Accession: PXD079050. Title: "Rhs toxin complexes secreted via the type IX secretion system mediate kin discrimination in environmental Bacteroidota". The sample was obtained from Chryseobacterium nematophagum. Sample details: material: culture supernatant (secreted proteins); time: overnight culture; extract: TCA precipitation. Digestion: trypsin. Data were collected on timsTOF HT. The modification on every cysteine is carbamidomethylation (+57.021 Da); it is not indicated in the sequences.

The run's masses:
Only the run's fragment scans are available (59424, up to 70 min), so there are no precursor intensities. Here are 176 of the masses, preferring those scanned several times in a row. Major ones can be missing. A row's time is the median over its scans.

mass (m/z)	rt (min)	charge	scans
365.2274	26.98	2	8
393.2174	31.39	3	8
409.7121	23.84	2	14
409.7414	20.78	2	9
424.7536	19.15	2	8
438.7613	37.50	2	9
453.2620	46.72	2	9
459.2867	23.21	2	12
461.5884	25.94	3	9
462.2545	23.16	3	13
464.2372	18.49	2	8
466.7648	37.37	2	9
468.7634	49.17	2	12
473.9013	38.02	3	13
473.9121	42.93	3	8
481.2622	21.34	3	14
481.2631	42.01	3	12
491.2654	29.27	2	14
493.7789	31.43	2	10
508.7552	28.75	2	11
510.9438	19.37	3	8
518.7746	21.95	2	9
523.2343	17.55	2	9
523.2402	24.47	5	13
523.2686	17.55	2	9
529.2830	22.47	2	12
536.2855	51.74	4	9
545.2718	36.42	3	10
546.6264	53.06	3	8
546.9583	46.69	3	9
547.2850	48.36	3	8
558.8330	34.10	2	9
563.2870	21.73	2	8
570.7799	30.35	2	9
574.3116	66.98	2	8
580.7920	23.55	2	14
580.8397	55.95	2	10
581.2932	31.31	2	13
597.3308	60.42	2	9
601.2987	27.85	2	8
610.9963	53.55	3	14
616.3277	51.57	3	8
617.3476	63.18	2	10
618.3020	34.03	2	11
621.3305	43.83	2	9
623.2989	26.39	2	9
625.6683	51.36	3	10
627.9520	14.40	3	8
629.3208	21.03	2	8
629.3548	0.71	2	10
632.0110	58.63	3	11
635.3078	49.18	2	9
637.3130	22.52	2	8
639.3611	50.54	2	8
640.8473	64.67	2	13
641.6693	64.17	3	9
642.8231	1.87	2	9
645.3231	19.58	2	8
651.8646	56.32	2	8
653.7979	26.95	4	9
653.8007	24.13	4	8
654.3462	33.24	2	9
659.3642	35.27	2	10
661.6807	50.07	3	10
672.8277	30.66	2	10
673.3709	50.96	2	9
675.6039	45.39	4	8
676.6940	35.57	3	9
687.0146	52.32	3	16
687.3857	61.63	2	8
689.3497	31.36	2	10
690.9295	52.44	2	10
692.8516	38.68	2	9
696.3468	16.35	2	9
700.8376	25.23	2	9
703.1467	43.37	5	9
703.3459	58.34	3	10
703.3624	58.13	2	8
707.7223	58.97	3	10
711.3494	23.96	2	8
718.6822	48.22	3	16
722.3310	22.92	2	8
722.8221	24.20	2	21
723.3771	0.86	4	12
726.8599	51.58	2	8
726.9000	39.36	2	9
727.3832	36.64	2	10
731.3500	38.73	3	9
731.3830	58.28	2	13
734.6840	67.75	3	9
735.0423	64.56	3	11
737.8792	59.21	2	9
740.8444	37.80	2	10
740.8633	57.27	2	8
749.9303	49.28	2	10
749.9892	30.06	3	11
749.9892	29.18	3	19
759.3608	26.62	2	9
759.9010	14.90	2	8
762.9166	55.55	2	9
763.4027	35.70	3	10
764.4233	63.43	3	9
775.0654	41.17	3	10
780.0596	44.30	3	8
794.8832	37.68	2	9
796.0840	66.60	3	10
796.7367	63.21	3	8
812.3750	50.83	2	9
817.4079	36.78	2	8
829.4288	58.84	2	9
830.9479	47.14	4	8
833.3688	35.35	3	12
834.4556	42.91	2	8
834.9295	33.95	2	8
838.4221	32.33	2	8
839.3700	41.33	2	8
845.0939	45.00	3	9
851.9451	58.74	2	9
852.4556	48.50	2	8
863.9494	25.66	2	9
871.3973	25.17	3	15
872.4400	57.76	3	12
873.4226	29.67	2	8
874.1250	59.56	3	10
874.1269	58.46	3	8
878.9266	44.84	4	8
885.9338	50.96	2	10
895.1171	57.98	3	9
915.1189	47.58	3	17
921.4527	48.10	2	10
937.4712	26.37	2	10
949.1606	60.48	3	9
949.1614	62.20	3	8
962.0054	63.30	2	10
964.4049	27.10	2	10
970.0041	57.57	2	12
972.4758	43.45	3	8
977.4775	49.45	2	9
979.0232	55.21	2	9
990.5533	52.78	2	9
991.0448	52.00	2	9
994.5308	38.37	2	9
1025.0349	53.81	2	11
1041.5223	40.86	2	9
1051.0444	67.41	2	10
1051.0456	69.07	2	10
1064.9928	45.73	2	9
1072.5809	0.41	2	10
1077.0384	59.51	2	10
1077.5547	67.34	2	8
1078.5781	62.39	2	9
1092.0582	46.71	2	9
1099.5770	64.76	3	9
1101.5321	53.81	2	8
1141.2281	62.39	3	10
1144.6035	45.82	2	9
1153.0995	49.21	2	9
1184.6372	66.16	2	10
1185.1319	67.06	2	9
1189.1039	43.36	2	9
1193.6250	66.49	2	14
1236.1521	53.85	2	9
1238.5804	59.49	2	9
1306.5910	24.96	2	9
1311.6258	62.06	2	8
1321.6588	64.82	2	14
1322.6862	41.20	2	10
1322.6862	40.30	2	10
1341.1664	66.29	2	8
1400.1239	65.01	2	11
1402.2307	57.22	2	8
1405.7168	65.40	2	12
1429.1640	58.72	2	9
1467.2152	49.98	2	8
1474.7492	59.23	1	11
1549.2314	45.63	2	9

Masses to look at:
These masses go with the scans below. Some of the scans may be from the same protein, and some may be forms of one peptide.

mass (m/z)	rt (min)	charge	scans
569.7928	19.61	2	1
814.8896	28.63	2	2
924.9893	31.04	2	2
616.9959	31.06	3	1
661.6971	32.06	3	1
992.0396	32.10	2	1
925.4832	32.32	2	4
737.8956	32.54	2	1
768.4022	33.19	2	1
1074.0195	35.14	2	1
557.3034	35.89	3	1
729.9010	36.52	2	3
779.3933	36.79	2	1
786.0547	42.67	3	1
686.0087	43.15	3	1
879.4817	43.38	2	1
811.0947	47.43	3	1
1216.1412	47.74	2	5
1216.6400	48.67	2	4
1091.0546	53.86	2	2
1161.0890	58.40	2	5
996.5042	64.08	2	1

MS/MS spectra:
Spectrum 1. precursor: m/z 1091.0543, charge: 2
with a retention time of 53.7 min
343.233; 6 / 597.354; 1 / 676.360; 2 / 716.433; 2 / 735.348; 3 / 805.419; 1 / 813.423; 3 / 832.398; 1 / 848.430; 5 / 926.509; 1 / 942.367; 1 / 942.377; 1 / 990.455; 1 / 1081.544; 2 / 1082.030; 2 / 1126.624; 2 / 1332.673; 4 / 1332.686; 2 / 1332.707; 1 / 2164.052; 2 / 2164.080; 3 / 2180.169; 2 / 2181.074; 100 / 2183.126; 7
Plausible peptides: unknown
Some peaks fit a peptide that may have been co-isolated: AWSLYNIGADTSANPYIPVK (2+, m/z 1090.56): y3 343.23, y6 716.43, b6 735.35, b7 848.43, y13 1332.67

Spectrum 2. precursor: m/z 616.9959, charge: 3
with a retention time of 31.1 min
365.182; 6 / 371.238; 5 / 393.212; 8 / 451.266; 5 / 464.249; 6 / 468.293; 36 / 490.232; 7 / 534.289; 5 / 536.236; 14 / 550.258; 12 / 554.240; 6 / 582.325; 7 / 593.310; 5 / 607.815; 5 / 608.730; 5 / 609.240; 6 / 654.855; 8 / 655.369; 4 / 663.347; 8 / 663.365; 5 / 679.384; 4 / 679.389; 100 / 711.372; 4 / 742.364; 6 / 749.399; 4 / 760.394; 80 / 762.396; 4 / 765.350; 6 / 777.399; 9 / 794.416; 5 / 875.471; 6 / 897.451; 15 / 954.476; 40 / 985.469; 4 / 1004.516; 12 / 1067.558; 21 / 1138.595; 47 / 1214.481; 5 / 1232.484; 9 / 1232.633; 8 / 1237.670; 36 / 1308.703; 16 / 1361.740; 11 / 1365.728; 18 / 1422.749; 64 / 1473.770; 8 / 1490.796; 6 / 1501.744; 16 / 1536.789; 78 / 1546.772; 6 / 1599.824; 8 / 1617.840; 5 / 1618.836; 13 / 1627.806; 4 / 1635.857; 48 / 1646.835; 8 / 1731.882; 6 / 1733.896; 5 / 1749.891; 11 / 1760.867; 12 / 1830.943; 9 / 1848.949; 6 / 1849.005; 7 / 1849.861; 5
Plausible peptides:
  VNVNGGAVALGHPLGSSGSR (confidence 99%)
Source protein: acetyl-CoA C-acetyltransferase (D1632_11825, A0A3M7L8M0)
Peak identities:
ion	m/z
y6	550.26
y7 +L	663.35
y8 +P	760.39
y9 +H	897.45
y10 +G	954.48
y11 +L	1067.56
y11^2	534.29
y12 +A	1138.60
y13 +V	1237.67
y14 +A	1308.70
y14^2	654.86
y15 +G	1365.73
y16 +G	1422.75
y17 +N	1536.79
y18 +V	1635.86
y19 +N	1749.89
b8	711.37
b18^2	794.42
y18-H2O	1617.84
y18-NH3	1618.84
y19-H2O	1731.88

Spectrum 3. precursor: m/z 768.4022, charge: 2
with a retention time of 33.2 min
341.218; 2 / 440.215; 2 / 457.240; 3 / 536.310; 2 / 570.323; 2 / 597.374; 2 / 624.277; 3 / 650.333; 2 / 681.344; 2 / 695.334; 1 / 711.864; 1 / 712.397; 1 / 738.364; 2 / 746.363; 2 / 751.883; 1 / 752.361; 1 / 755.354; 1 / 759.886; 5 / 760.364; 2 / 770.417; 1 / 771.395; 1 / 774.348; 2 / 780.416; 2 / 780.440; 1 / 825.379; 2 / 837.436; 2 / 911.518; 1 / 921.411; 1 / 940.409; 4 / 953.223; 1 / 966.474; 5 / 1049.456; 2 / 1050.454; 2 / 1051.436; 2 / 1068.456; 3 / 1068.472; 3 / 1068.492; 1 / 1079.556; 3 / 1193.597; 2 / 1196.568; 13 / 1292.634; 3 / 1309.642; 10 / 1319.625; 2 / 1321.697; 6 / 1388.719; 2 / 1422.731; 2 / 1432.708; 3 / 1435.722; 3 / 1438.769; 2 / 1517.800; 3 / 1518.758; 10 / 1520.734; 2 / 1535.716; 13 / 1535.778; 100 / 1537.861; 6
Plausible peptides:
  VDKNIEVICNGFK (confidence 99%)
Source protein: Arginine decarboxylase (D1631_07150, A0A3M7THP4)
Peak identities:
ion	m/z
y6	738.36
y7 +V	837.44
y8 +E	966.47
y9 +I	1079.56
y10 +N	1193.60
y11 +K	1321.70
b4	457.24
b5 +I	570.32
b8 +EVI	911.52
b12^2	695.33
b4-NH3	440.22
b7-H2O	780.42
parent-NH3^2	759.89
parent	1535.78

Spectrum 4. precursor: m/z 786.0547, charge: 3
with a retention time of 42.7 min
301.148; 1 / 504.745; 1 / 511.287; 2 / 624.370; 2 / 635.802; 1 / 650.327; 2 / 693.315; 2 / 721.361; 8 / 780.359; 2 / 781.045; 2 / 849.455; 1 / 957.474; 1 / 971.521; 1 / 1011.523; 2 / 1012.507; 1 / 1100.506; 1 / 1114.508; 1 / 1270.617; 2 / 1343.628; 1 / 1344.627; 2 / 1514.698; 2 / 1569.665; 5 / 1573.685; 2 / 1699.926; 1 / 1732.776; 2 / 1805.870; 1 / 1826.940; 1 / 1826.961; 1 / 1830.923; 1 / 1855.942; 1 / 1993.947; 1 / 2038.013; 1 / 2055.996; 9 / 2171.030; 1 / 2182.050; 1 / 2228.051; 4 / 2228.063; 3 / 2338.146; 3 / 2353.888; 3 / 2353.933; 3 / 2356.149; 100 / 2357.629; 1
Plausible peptides:
  KGDPIIFAEDEEYKAVNFDR (confidence 99%)
Source protein: acetyl-CoA C-acetyltransferase (D1632_11825, A0A3M7L8M0)
Peak identities:
ion	m/z
y5	650.33
y6 +A	721.36
y7 +K	849.46
y8 +Y	1012.51
y10 +EE	1270.62
y10^2	635.80
y11^2 +D	693.32
y12 +E	1514.70
y14 +FA	1732.78
y17 +PII	2056.00
y18 +D	2171.03
y19 +G	2228.05
y19^2	1114.51
b3 +KGD	301.15
b5 +PI	511.29
b6 +I	624.37
b9 +FAE	971.52
b12 +DEE	1344.63
b16	1805.87
b19 +NFD	2182.05
y17-H2O	2038.01
parent	2356.15

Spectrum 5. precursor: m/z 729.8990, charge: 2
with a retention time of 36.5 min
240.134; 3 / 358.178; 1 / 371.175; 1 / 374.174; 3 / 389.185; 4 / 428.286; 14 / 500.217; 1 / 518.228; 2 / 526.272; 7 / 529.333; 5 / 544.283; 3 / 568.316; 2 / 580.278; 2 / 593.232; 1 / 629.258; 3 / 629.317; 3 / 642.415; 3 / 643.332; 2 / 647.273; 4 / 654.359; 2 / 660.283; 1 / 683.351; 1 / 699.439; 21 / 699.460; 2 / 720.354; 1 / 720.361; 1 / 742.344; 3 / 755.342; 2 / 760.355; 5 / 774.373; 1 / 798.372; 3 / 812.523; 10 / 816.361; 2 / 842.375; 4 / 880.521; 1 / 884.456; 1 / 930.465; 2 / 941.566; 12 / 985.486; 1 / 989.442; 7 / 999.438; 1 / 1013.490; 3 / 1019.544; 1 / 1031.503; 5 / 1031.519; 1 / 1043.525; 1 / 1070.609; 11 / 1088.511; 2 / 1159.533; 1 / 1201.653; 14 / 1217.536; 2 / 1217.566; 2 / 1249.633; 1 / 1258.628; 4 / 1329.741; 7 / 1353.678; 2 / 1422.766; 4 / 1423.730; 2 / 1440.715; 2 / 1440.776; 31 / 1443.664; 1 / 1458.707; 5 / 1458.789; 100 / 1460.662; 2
Plausible peptides:
  EKMEELGLTPLAK (confidence 99%)
Source protein: acetyl-CoA C-acetyltransferase (D1632_11825, A0A3M7L8M0)
Peak identities:
ion	m/z
y4	428.29
y5 +T	529.33
y6 +L	642.42
y7 +G	699.44
y8 +L	812.52
y9 +E	941.57
y10 +E	1070.61
y11 +M	1201.65
y12 +K	1329.74
b3 +EKM	389.19
b4 +E	518.23
b5 +E	647.27
b6 +L	760.36
b8 +GL	930.47
b9 +T	1031.50
b2-H2O	240.13
b3-H2O	371.18
b4-H2O	500.22
b5-H2O	629.26
b6-H2O	742.34
b9-H2O	1013.49
parent	1458.79

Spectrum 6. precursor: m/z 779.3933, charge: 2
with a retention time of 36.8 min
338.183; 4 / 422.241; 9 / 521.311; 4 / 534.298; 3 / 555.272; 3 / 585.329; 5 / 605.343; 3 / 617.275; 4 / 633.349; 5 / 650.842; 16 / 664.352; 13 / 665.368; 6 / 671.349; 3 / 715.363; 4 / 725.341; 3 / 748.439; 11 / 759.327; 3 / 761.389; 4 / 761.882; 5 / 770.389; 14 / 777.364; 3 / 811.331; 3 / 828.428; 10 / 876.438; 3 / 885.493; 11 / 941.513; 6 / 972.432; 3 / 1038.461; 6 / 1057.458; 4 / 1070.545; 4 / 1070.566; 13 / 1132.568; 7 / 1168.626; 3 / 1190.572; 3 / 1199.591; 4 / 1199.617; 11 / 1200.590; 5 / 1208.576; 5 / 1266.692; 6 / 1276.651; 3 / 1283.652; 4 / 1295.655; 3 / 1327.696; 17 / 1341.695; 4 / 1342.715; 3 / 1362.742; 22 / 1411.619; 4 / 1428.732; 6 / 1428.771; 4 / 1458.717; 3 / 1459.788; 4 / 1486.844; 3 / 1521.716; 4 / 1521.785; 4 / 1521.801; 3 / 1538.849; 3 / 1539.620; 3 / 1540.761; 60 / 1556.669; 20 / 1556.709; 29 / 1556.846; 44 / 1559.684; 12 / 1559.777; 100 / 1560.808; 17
Plausible peptides:
  ETKEEIYDIVYR (confidence 90%)
Source protein: GNAT family N-acetyltransferase (D1632_04370, A0A3M7LEI9)
Peak identities:
ion	m/z
y2 +YR	338.18
y5 +DIV	665.37
y6 +Y	828.43
y7 +I	941.51
y8 +E	1070.55
y9 +E	1199.59
y10 +K	1327.70
y10^2	664.35
y11 +T	1428.73
b5	617.28
parent-H2O^2	770.39
y9+i	1200.59

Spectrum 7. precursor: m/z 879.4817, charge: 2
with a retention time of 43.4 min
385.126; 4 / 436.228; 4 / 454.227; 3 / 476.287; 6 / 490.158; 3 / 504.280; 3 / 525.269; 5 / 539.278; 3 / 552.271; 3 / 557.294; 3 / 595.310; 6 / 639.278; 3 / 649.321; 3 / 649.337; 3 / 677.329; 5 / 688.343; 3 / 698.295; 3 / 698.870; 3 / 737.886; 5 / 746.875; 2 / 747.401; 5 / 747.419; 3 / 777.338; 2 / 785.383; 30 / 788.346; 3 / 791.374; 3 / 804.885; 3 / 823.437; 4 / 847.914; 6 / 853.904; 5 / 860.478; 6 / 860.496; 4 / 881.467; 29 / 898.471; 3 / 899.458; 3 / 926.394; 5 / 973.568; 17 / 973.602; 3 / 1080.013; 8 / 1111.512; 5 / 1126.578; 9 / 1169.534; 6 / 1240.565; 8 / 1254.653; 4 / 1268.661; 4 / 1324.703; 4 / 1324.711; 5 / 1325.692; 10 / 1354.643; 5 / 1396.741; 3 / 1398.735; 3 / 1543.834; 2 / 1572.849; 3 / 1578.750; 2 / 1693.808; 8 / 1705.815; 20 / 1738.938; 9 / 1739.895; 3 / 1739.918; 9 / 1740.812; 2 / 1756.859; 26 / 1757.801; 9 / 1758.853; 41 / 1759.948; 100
Plausible peptides:
  LGIGYKDIIPYYSQK (confidence 99%)
Source protein: Arginine decarboxylase (D1631_07150, A0A3M7THP4)
Peak identities:
ion	m/z
y4	525.27
y5 +Y	688.34
y6 +P	785.38
y7 +I	898.47
y9 +DI	1126.58
y10 +K	1254.65
y12^2 +GY	737.89
b5	504.28
b7 +KD	747.40
b8 +I	860.50
b9 +I	973.57
b12 +PYY	1396.74
b12^2	698.87
a5	476.29
Probably co-isolated: SHCIAEVEKDAIPENLPPLTADFAEDKDVCK (4+, m/z 878.67): b3 385.13, y5 649.34, b6 698.30, y9 1111.51, b11 1240.57, y15 1705.82

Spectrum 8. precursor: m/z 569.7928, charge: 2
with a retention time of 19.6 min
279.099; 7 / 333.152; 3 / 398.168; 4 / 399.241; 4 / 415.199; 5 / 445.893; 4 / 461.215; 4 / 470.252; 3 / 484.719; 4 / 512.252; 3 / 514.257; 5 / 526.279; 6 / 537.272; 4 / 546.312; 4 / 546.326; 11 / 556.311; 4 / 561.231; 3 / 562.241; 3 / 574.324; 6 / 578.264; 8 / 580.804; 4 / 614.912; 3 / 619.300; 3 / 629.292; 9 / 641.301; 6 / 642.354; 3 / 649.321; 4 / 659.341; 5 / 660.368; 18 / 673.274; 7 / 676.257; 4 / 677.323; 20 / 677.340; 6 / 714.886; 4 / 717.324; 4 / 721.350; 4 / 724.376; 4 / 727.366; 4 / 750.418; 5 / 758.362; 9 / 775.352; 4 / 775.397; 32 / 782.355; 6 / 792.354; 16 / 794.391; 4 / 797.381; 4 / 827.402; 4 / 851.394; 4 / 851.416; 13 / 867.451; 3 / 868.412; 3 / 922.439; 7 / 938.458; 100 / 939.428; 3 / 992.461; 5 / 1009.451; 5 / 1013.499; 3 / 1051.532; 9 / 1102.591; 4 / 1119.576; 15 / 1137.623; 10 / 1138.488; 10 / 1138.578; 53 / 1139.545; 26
Plausible peptides:
  SLYDNGKVDK (confidence 99%)
Source protein: Arginine decarboxylase (D1631_07150, A0A3M7THP4)
Peak identities:
ion	m/z
y5	546.33
y6 +N	660.37
y7 +D	775.40
y8 +Y	938.46
y9 +L	1051.53
y9^2	526.28
b9	992.46
y6-H2O	642.35
y7-NH3	758.36
y8-NH3^2	461.22
parent	1138.58

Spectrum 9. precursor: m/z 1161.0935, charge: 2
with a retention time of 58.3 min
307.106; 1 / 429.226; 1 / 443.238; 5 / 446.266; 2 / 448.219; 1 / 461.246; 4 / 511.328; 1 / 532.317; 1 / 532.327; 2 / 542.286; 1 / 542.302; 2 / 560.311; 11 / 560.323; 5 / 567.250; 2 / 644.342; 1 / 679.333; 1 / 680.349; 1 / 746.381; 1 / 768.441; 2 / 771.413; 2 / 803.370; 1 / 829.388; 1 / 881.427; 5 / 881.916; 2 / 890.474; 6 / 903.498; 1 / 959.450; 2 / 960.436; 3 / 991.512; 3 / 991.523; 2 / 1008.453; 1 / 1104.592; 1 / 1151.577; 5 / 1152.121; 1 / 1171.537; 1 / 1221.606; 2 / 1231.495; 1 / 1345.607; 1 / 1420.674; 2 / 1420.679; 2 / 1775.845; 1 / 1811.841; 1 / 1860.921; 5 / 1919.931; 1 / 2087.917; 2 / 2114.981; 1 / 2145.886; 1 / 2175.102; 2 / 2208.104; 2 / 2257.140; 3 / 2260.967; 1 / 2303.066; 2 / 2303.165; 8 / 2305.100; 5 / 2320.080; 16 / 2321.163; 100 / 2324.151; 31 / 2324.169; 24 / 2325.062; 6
Plausible peptides:
  ISDLINNGFENITPILDNYR (confidence 90%)
Source protein: Arginine decarboxylase (D1631_07150, A0A3M7THP4)
Peak identities:
ion	m/z
y4	567.25
y5 +L	680.35
y7 +PI	890.47
y8 +T	991.52
y9 +I	1104.59
y19	2208.10
b4	429.23
y15-H2O^2	881.43
y15-NH3^2	881.92

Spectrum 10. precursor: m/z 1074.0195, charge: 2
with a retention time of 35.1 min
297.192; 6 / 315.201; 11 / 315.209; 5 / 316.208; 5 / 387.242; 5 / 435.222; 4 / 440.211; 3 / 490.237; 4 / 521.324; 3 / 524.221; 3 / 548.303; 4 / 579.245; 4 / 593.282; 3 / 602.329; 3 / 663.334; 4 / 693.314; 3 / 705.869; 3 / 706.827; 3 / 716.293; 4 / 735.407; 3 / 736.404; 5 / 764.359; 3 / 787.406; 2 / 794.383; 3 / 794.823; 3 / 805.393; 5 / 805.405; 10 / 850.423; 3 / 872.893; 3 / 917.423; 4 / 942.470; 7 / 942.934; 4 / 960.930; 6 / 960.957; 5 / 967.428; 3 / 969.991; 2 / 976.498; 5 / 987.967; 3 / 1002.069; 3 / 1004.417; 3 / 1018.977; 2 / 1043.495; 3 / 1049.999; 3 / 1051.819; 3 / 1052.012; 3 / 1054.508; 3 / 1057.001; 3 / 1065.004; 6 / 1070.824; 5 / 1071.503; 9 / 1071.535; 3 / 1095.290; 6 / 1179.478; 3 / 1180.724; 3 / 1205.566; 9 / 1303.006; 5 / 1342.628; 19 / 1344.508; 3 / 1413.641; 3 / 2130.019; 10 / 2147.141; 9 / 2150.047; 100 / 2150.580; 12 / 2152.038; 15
Plausible peptides:
  IISYADAAHEPEN[+0.9840]FTTAPAK (confidence 98%)
Source protein: acetyl-CoA C-acetyltransferase (D1632_11825, A0A3M7L8M0)
Peak identities:
ion	m/z
y3 +PAK	315.20
y7	735.41
y8 +N[+0.9840]	850.42
y11 +EPE	1205.57
y12 +H	1342.63
y13 +A	1413.64
y17^2	917.42
y18^2 +S	960.93
b5	548.30
b6 +D	663.33
b8 +AA	805.41
b9 +H	942.47
b10 +E	1071.50
b13^2 +PEN[+0.9840]	706.83
y3-H2O	297.19
b8-H2O	787.41
b16-NH3^2	872.89
parent-H2O^2	1065.00
internal-ISYA	435.22

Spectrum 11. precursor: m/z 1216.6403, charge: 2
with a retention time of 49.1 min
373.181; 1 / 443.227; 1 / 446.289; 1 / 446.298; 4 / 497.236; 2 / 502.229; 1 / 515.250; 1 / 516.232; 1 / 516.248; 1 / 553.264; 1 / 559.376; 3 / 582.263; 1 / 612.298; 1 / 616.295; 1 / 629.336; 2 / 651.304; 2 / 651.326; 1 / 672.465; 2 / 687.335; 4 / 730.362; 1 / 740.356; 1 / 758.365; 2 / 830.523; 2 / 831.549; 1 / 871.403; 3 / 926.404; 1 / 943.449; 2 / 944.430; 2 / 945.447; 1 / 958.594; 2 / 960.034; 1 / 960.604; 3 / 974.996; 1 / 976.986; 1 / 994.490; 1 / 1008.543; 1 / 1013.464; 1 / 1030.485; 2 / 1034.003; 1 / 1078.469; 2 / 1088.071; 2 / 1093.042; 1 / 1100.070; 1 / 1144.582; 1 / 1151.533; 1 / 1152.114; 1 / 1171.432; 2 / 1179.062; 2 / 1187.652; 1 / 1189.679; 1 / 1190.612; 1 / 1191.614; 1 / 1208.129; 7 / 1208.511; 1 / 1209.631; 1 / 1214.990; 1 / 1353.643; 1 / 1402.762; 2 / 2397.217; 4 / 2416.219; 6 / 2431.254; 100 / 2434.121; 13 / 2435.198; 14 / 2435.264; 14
Plausible peptides:
  EQGTVTAANASTLNDGASALILVSK with an M+1 precursor (confidence 65%)
  EQGTVTAANASTLN[+0.9840]DGASALILVSK (confidence 15%)
  EQGTVTAAN[+0.9840]ASTLNDGASALILVSK (confidence 5%)
Source protein: acetyl-CoA C-acetyltransferase (D1632_11825, A0A3M7L8M0)
Peak identities, assuming the first:
ion	m/z
y4	446.30
y5 +I	559.38
y6 +L	672.47
y8 +SA	830.52
y10 +GA	958.59
y12 +ND	1187.65
y21^2	1008.54
b5	515.25
b6 +T	616.30
b7 +A	687.34
b8 +A	758.37
b10 +NA	943.45
b11 +S	1030.49
b5-H2O	497.24
b8-H2O	740.36
b10-NH3	926.40
b11-NH3	1013.46
parent	2431.25

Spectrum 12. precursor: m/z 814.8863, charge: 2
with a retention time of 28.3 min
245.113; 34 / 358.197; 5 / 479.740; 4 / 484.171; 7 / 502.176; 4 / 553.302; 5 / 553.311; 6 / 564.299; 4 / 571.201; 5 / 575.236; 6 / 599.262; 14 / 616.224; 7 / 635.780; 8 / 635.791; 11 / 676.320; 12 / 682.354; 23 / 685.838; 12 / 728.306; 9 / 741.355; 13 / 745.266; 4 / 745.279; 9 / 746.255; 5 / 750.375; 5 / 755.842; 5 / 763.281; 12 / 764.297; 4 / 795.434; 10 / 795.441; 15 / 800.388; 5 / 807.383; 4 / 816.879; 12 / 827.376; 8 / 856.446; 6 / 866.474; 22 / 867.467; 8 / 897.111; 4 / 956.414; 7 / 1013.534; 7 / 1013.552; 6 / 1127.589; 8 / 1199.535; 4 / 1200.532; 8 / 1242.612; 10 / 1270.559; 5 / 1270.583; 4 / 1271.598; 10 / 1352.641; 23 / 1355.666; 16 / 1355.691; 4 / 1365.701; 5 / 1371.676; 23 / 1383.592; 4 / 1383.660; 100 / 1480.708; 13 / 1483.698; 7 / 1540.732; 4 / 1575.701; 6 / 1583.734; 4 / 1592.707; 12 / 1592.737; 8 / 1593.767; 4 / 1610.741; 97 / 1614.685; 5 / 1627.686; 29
Plausible peptides:
  EEQDNFAIESYKR (confidence 99%)
Source protein: acetyl-CoA C-acetyltransferase (D1632_11825, A0A3M7L8M0)
Peak identities:
ion	m/z
y4	553.31
y5 +E	682.35
y6 +I	795.43
y7 +A	866.47
y8 +F	1013.53
y9 +N	1127.59
y9^2	564.30
y10 +D	1242.61
y11^2 +Q	685.84
b4	502.18
b5 +N	616.22
b6 +F	763.28
y11-H2O	1352.64
y12-H2O^2	741.36
b4-H2O	484.17
b6-H2O	745.28
b6-NH3	746.26

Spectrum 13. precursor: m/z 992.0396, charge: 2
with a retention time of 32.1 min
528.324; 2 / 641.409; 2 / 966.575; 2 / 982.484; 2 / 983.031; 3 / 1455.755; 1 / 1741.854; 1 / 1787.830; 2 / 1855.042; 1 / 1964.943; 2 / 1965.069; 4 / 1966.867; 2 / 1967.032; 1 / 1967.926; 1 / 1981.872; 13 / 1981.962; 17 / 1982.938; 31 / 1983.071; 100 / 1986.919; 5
Plausible peptides:
  EGKFNNEVVPVEIPQRK (confidence 60%)
Source protein: acetyl-CoA C-acetyltransferase (D1632_11825, A0A3M7L8M0), if the peptide is right
Peak identities:
ion	m/z
y4	528.32
y5 +I	641.41
y8 +PVE	966.58
b13	1455.76
parent-H2O^2	983.03
parent	1983.07

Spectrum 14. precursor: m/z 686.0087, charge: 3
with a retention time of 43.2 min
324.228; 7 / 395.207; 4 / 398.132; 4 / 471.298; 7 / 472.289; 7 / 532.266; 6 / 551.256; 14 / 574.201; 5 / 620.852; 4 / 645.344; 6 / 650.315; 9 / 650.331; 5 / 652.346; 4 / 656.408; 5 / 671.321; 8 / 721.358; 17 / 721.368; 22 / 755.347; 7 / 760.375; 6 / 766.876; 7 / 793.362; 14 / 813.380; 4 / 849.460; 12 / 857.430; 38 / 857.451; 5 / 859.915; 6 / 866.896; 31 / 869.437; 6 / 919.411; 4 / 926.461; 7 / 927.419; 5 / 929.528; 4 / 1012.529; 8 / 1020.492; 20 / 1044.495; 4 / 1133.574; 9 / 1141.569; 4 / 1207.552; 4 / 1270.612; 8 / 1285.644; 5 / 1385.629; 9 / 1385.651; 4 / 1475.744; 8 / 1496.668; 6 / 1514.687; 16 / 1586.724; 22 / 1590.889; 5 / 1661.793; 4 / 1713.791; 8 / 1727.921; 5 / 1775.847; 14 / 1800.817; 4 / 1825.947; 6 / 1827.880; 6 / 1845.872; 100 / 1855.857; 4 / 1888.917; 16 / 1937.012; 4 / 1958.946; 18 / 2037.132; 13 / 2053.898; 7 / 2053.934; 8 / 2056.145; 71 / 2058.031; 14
Relative to scan 4, the neutral mass is about 300.14 Da lighter. Shared peaks include scan 4's y5, y6, y7, y8, y10 and y12. Moved by the same mass: scan 4's b6 to 324.23 (b3 here), b12 to 1044.50 (b9 here).
Plausible peptides:
  PIIFAEDEEYKAVNFDR (confidence 99%)
Source protein: acetyl-CoA C-acetyltransferase (D1632_11825, A0A3M7L8M0)
Peak identities:
ion	m/z
y4	551.26
y5 +V	650.33
y6 +A	721.36
y7 +K	849.46
y8 +Y	1012.53
y9 +E	1141.57
y10 +E	1270.61
y11 +D	1385.63
y12 +E	1514.69
y13^2 +A	793.36
y14^2 +F	866.90
y15 +I	1845.87
y16 +I	1958.95
b3 +PII	324.23
b4 +F	471.30
b9	1044.50
b10 +Y	1207.55
y12-H2O	1496.67
y15-H2O	1827.88

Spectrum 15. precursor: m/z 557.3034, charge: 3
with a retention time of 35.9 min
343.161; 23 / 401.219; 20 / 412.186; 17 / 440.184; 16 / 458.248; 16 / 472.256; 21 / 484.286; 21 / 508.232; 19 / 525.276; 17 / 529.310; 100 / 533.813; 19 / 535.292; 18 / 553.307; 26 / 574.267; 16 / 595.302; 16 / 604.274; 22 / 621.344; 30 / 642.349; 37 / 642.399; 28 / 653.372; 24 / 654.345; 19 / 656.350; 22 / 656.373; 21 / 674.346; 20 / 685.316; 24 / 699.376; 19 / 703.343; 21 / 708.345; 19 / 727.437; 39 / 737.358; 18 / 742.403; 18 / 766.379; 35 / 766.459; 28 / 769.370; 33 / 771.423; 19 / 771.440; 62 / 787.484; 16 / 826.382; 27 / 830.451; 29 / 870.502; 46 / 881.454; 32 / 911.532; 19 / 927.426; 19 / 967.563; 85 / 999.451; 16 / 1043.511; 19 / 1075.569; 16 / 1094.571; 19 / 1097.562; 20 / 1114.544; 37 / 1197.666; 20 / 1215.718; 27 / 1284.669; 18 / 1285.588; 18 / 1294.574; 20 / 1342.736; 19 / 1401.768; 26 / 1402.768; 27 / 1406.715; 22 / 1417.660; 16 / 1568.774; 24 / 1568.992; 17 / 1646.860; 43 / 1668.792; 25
Plausible peptides:
  FNNEVVPVEIPQ[+0.9840]RK (confidence 50%)
  FNNEVVPVEIPQR[+0.9840]K (confidence 10%)
Source protein: acetyl-CoA C-acetyltransferase (D1632_11825, A0A3M7L8M0), if the peptide is right
Peak identities, assuming the first:
ion	m/z
y4	529.31
y5 +I	642.40
y6 +E	771.44
y7 +V	870.50
y8 +P	967.56
y8^2	484.29
y9^2 +V	533.81
b5	604.27
b6 +V	703.34
b8-H2O	881.45
internal-NEV	343.16

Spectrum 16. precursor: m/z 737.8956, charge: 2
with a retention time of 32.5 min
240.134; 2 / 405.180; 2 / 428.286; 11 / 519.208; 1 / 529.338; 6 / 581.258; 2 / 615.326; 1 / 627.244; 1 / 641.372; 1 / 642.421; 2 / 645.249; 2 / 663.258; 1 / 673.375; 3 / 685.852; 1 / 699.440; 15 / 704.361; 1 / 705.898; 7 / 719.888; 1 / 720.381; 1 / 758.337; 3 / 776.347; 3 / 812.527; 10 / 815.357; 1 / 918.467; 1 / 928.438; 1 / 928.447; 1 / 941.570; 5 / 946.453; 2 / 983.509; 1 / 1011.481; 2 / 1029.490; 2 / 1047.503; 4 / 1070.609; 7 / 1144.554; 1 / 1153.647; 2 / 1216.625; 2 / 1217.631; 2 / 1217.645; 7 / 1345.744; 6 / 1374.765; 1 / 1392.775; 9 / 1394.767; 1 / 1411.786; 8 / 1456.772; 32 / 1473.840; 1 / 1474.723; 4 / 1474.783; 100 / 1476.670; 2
Against scan 5, this peptide measures about 15.99 Da heavier. Shared peaks include scan 5's y4, y5, y6, y7, y8, y9 and y10. Shifted by that mass: that scan's b3 to 405.18, b5 to 663.26, b6 to 776.35, b8 to 946.45, b9 to 1047.50.
Plausible peptides:
  EKM[+15.9949]EELGLTPLAK (confidence 99%)
Source protein: acetyl-CoA C-acetyltransferase (D1632_11825, A0A3M7L8M0)
Peak identities:
ion	m/z
y4	428.29
y5 +T	529.34
y6 +L	642.42
y7 +G	699.44
y8 +L	812.53
y9 +E	941.57
y10 +E	1070.61
y11 +M[+15.9949]	1217.65
y12 +K	1345.74
y12^2	673.38
b3 +EKM[+15.9949]	405.18
b5 +EE	663.26
b6 +L	776.35
b8 +GL	946.45
b9 +T	1047.50
b10 +P	1144.55
y11-CH4SO	1153.65
y12-CH4SO^2	641.37
b2-H2O	240.13
b5-H2O	645.25
b6-H2O	758.34
b7-H2O	815.36
b8-H2O	928.45
b9-CH4SO	983.51
b9-H2O	1029.49
parent-CH4SO^2	705.90
parent	1474.78

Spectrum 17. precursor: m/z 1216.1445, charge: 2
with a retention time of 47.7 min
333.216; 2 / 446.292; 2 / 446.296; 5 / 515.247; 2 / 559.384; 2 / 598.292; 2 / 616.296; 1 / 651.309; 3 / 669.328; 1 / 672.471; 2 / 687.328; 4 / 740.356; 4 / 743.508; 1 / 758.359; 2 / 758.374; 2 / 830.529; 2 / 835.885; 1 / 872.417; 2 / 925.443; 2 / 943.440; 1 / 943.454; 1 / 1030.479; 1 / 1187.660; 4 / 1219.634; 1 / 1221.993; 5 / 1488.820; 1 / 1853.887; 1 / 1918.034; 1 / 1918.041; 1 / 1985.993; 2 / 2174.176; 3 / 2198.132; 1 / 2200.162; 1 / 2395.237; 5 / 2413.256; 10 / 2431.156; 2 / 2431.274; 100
Plausible peptides:
  EQGTVTAANASTLNDGASALILVSK (confidence 99%)
Source protein: acetyl-CoA C-acetyltransferase (D1632_11825, A0A3M7L8M0)
Peak identities:
ion	m/z
y3 +VSK	333.22
y4 +L	446.30
y5 +I	559.38
y6 +L	672.47
y7 +A	743.51
y8 +S	830.53
y12	1187.66
y15 +STL	1488.82
y23	2174.18
b5	515.25
b6 +T	616.30
b7 +A	687.33
b8 +A	758.37
b9 +N	872.42
b10 +A	943.45
b11 +S	1030.48
b21	1985.99
b23 +LV	2198.13
b6-H2O	598.29
b7-H2O	669.33
b8-H2O	740.36
b10-H2O	925.44
parent	2431.27

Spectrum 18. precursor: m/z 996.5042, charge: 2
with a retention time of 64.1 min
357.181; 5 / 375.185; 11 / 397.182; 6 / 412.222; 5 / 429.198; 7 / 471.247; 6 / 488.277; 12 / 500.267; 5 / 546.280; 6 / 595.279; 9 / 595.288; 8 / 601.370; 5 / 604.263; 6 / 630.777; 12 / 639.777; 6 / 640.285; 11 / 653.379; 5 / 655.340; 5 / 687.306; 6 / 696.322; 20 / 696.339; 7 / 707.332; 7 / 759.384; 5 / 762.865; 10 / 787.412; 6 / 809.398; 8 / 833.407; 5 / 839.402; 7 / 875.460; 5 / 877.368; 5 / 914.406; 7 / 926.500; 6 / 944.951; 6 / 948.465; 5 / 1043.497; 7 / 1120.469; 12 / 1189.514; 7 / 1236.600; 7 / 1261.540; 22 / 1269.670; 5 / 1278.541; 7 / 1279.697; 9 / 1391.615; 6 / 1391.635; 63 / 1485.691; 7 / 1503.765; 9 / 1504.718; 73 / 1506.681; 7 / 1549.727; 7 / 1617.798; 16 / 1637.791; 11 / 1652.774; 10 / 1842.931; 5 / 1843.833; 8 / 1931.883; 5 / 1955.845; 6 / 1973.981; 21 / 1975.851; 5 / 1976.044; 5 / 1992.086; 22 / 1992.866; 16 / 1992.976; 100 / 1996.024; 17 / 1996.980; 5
Plausible peptides:
  YGAAAICNGGGGASAIIIENI (confidence 90%)
Source protein: acetyl-CoA C-acetyltransferase (D1632_11825, A0A3M7L8M0)
Peak identities:
ion	m/z
y3 +ENI	375.19
y4 +I	488.28
b7	707.33
b13	1120.47
b15 +SA	1278.54
b16 +I	1391.64
b17 +I	1504.72
b18 +I	1617.80
y3-H2O	357.18
y4-NH3	471.25
b14-H2O	1189.51
b15-NH3	1261.54
b20-NH3	1843.83

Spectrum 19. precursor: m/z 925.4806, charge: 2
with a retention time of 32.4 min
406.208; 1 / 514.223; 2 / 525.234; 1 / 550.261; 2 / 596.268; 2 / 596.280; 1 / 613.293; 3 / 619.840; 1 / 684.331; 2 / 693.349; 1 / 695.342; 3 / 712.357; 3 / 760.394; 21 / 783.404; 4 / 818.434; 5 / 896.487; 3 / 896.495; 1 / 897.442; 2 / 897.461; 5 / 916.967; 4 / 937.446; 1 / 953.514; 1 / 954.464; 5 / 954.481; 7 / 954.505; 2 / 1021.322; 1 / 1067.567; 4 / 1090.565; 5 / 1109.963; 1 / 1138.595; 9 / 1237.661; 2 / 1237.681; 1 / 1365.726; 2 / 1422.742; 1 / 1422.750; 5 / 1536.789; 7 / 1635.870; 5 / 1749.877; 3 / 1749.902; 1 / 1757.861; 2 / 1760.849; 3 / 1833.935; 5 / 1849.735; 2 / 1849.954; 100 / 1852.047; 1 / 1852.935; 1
Relative to scan 2, this peptide measures about 0.98 Da heavier. Recurring here: scan 2's y10, y11, y12, y13, y15, y16, y17 and y18. Moved by the same mass: that scan's b8 to 712.36.
Plausible peptides:
  VN[+0.9840]VNGGAVALGHPLGSSGSR (confidence 90%)
Source protein: acetyl-CoA C-acetyltransferase (D1632_11825, A0A3M7L8M0)
Peak identities:
ion	m/z
y4	406.21
y6 +GS	550.26
y8 +PL	760.39
y9 +H	897.46
y10 +G	954.48
y11 +L	1067.57
y12 +A	1138.60
y13 +V	1237.66
y15 +GA	1365.73
y16 +G	1422.74
y17 +N	1536.79
y18 +V	1635.87
y18^2	818.43
b7	613.29
b8 +V	712.36
b9 +A	783.40
b10 +L	896.49
b11 +G	953.51
b12 +H	1090.57
y10-NH3	937.45
b6-NH3	525.23
b7-NH3	596.27
b8-NH3	695.34
parent-NH3^2	916.97
parent	1849.95

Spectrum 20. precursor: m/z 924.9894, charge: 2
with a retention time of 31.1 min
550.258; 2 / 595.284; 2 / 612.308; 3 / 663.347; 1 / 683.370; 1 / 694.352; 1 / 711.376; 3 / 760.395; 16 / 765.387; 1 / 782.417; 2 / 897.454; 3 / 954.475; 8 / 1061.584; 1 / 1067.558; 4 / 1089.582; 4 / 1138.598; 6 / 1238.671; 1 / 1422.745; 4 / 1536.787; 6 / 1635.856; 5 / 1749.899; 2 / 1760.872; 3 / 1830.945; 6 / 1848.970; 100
Same neutral mass as scan 2, in a different charge state and at about the same time. Shared peaks include scan 2's y9, y10, y11, y12, y16, y17, y18 and y19.
Plausible peptides:
  VNVNGGAVALGHPLGSSGSR (confidence 99%)
Source protein: acetyl-CoA C-acetyltransferase (D1632_11825, A0A3M7L8M0)
Peak identities:
ion	m/z
y6	550.26
y7 +L	663.35
y8 +P	760.40
y9 +H	897.45
y10 +G	954.48
y11 +L	1067.56
y12 +A	1138.60
y15^2 +GAV	683.37
y16 +G	1422.75
y17 +N	1536.79
y18 +V	1635.86
y19 +N	1749.90
b7	612.31
b8 +V	711.38
b9 +A	782.42
b12 +LGH	1089.58
b7-NH3	595.28
b8-NH3	694.35
b9-NH3	765.39
a12	1061.58
parent	1848.97

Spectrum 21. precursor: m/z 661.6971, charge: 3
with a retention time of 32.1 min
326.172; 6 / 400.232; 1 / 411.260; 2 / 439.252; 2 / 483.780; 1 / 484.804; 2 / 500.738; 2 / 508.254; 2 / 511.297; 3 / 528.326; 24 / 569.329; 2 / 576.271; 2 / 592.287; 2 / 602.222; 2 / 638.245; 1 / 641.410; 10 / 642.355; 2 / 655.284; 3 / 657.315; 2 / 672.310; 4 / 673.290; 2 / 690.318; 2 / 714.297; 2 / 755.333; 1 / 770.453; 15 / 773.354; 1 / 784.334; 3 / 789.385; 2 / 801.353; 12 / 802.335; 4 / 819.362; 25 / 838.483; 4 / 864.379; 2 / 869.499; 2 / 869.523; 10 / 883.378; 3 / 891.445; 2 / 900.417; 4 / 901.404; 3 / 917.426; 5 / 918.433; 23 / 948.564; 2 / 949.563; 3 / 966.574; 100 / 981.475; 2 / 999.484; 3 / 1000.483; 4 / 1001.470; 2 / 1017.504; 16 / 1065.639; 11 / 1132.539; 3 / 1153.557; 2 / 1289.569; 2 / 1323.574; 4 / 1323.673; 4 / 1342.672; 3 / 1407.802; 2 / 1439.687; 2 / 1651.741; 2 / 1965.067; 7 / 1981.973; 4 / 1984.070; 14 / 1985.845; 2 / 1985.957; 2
Plausible peptides:
  EGKFNNEVVPVEIPQRK (confidence 99%)
Source protein: acetyl-CoA C-acetyltransferase (D1632_11825, A0A3M7L8M0)
Peak identities:
ion	m/z
y4	528.33
y5 +I	641.41
y6 +E	770.45
y7 +V	869.52
y8 +P	966.57
y9 +V	1065.64
y12 +NEV	1407.80
b5	576.27
b6 +N	690.32
b7 +E	819.36
b8 +V	918.43
b9 +V	1017.50
b12 +PVE	1342.67
y4-NH3	511.30
y8-H2O	948.56
b6-H2O	672.31
b6-NH3	673.29
b7-H2O	801.35
b7-NH3	802.34
b8-H2O	900.42
b8-NH3	901.40
b9-H2O	999.48
b9-NH3	1000.48
b9-NH3^2	500.74
internal-PVE	326.17
y8-H2O+i	949.56

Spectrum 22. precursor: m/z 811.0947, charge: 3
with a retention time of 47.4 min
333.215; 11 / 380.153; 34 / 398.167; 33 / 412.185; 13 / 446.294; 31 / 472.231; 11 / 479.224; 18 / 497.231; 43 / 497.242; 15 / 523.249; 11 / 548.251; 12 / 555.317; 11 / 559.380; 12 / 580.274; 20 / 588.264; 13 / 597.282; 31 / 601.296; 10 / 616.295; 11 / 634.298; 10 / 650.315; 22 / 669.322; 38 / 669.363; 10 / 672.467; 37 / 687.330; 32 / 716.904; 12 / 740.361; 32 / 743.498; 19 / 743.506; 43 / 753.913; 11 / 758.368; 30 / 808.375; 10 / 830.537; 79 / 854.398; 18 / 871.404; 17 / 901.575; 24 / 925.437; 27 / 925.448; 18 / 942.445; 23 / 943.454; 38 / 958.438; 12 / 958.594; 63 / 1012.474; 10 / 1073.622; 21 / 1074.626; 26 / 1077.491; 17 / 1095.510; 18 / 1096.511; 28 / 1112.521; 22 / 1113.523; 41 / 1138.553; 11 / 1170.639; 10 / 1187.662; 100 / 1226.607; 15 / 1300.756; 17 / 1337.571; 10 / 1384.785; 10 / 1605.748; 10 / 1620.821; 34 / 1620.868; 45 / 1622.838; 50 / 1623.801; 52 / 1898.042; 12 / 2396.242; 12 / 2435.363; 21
The same neutral mass as scan 17, at another charge and at about the same time. Shared peaks include that scan's b10, y3, y4, y5, y6, y7, y8 and y12.
Plausible peptides:
  EQGTVTAANASTLNDGASALILVSK (confidence 99%)
Source protein: acetyl-CoA C-acetyltransferase (D1632_11825, A0A3M7L8M0)
Peak identities:
ion	m/z
y3 +VSK	333.22
y4 +L	446.29
y5 +I	559.38
y6 +L	672.47
y7 +A	743.51
y8 +S	830.54
y9 +A	901.58
y10 +G	958.59
y11 +D	1073.62
y12 +N	1187.66
y13 +L	1300.76
b6	616.30
b7 +A	687.33
b8 +A	758.37
b10 +NA	943.45
y12-NH3	1170.64
y14-NH3	1384.79
b4-H2O	398.17
b5-H2O	497.23
b7-H2O	669.32
b8-H2O	740.36
b9-H2O	854.40
b10-H2O	925.44
b11-H2O	1012.47
b12-H2O	1113.52
b13-H2O	1226.61
y11+i	1074.63

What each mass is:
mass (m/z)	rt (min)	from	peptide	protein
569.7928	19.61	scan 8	SLYDNGKVDK	Arginine decarboxylase (A0A3M7THP4)
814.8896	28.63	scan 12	EEQDNFAIESYKR	acetyl-CoA C-acetyltransferase (A0A3M7L8M0)
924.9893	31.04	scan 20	VNVNGGAVALGHPLGSSGSR	acetyl-CoA C-acetyltransferase (A0A3M7L8M0)
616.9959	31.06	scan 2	VNVNGGAVALGHPLGSSGSR	acetyl-CoA C-acetyltransferase (A0A3M7L8M0)
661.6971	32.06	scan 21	EGKFNNEVVPVEIPQRK	acetyl-CoA C-acetyltransferase (A0A3M7L8M0)
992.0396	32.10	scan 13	EGKFNNEVVPVEIPQRK (uncertain)	acetyl-CoA C-acetyltransferase (A0A3M7L8M0), if the peptide is right
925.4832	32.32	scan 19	VN[+0.9840]VNGGAVALGHPLGSSGSR	acetyl-CoA C-acetyltransferase (A0A3M7L8M0)
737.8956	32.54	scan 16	EKM[+15.9949]EELGLTPLAK	acetyl-CoA C-acetyltransferase (A0A3M7L8M0)
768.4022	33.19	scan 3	VDKNIEVICNGFK	Arginine decarboxylase (A0A3M7THP4)
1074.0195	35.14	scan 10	IISYADAAHEPEN[+0.9840]FTTAPAK	acetyl-CoA C-acetyltransferase (A0A3M7L8M0)
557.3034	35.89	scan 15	FNNEVVPVEIPQ[+0.9840]RK (only a guess)	acetyl-CoA C-acetyltransferase (A0A3M7L8M0), if the peptide is right
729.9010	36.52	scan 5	EKMEELGLTPLAK	acetyl-CoA C-acetyltransferase (A0A3M7L8M0)
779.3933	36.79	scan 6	ETKEEIYDIVYR	GNAT family N-acetyltransferase (A0A3M7LEI9)
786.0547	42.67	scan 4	KGDPIIFAEDEEYKAVNFDR	acetyl-CoA C-acetyltransferase (A0A3M7L8M0)
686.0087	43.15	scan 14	PIIFAEDEEYKAVNFDR	acetyl-CoA C-acetyltransferase (A0A3M7L8M0)
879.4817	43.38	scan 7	LGIGYKDIIPYYSQK	Arginine decarboxylase (A0A3M7THP4)
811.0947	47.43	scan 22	EQGTVTAANASTLNDGASALILVSK	acetyl-CoA C-acetyltransferase (A0A3M7L8M0)
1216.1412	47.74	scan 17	EQGTVTAANASTLNDGASALILVSK	acetyl-CoA C-acetyltransferase (A0A3M7L8M0)
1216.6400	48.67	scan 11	EQGTVTAANASTLNDGASALILVSK with an M+1 precursor (modification uncertain)	acetyl-CoA C-acetyltransferase (A0A3M7L8M0)
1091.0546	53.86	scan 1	unlabelled	-
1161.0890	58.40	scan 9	ISDLINNGFENITPILDNYR	Arginine decarboxylase (A0A3M7THP4)
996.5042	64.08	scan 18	YGAAAICNGGGGASAIIIENI	acetyl-CoA C-acetyltransferase (A0A3M7L8M0)

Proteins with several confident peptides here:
- Scans 2, 4, 5, 10, 11, 12, 14, 16, 17, 18, 19, 20, 21 and 22: 9 peptides of acetyl-CoA C-acetyltransferase (D1632_11825, A0A3M7L8M0). These scans cover residues 172-184, 191-226, 237-294, 337-356 and 372-392 of its 392 residues. Scans 13 and 15 may belong here too.
- Scans 3, 7, 8 and 9: 4 peptides of Arginine decarboxylase (D1631_07150, A0A3M7THP4). These scans cover residues 115-134, 142-161 and 195-209 of its 464 residues.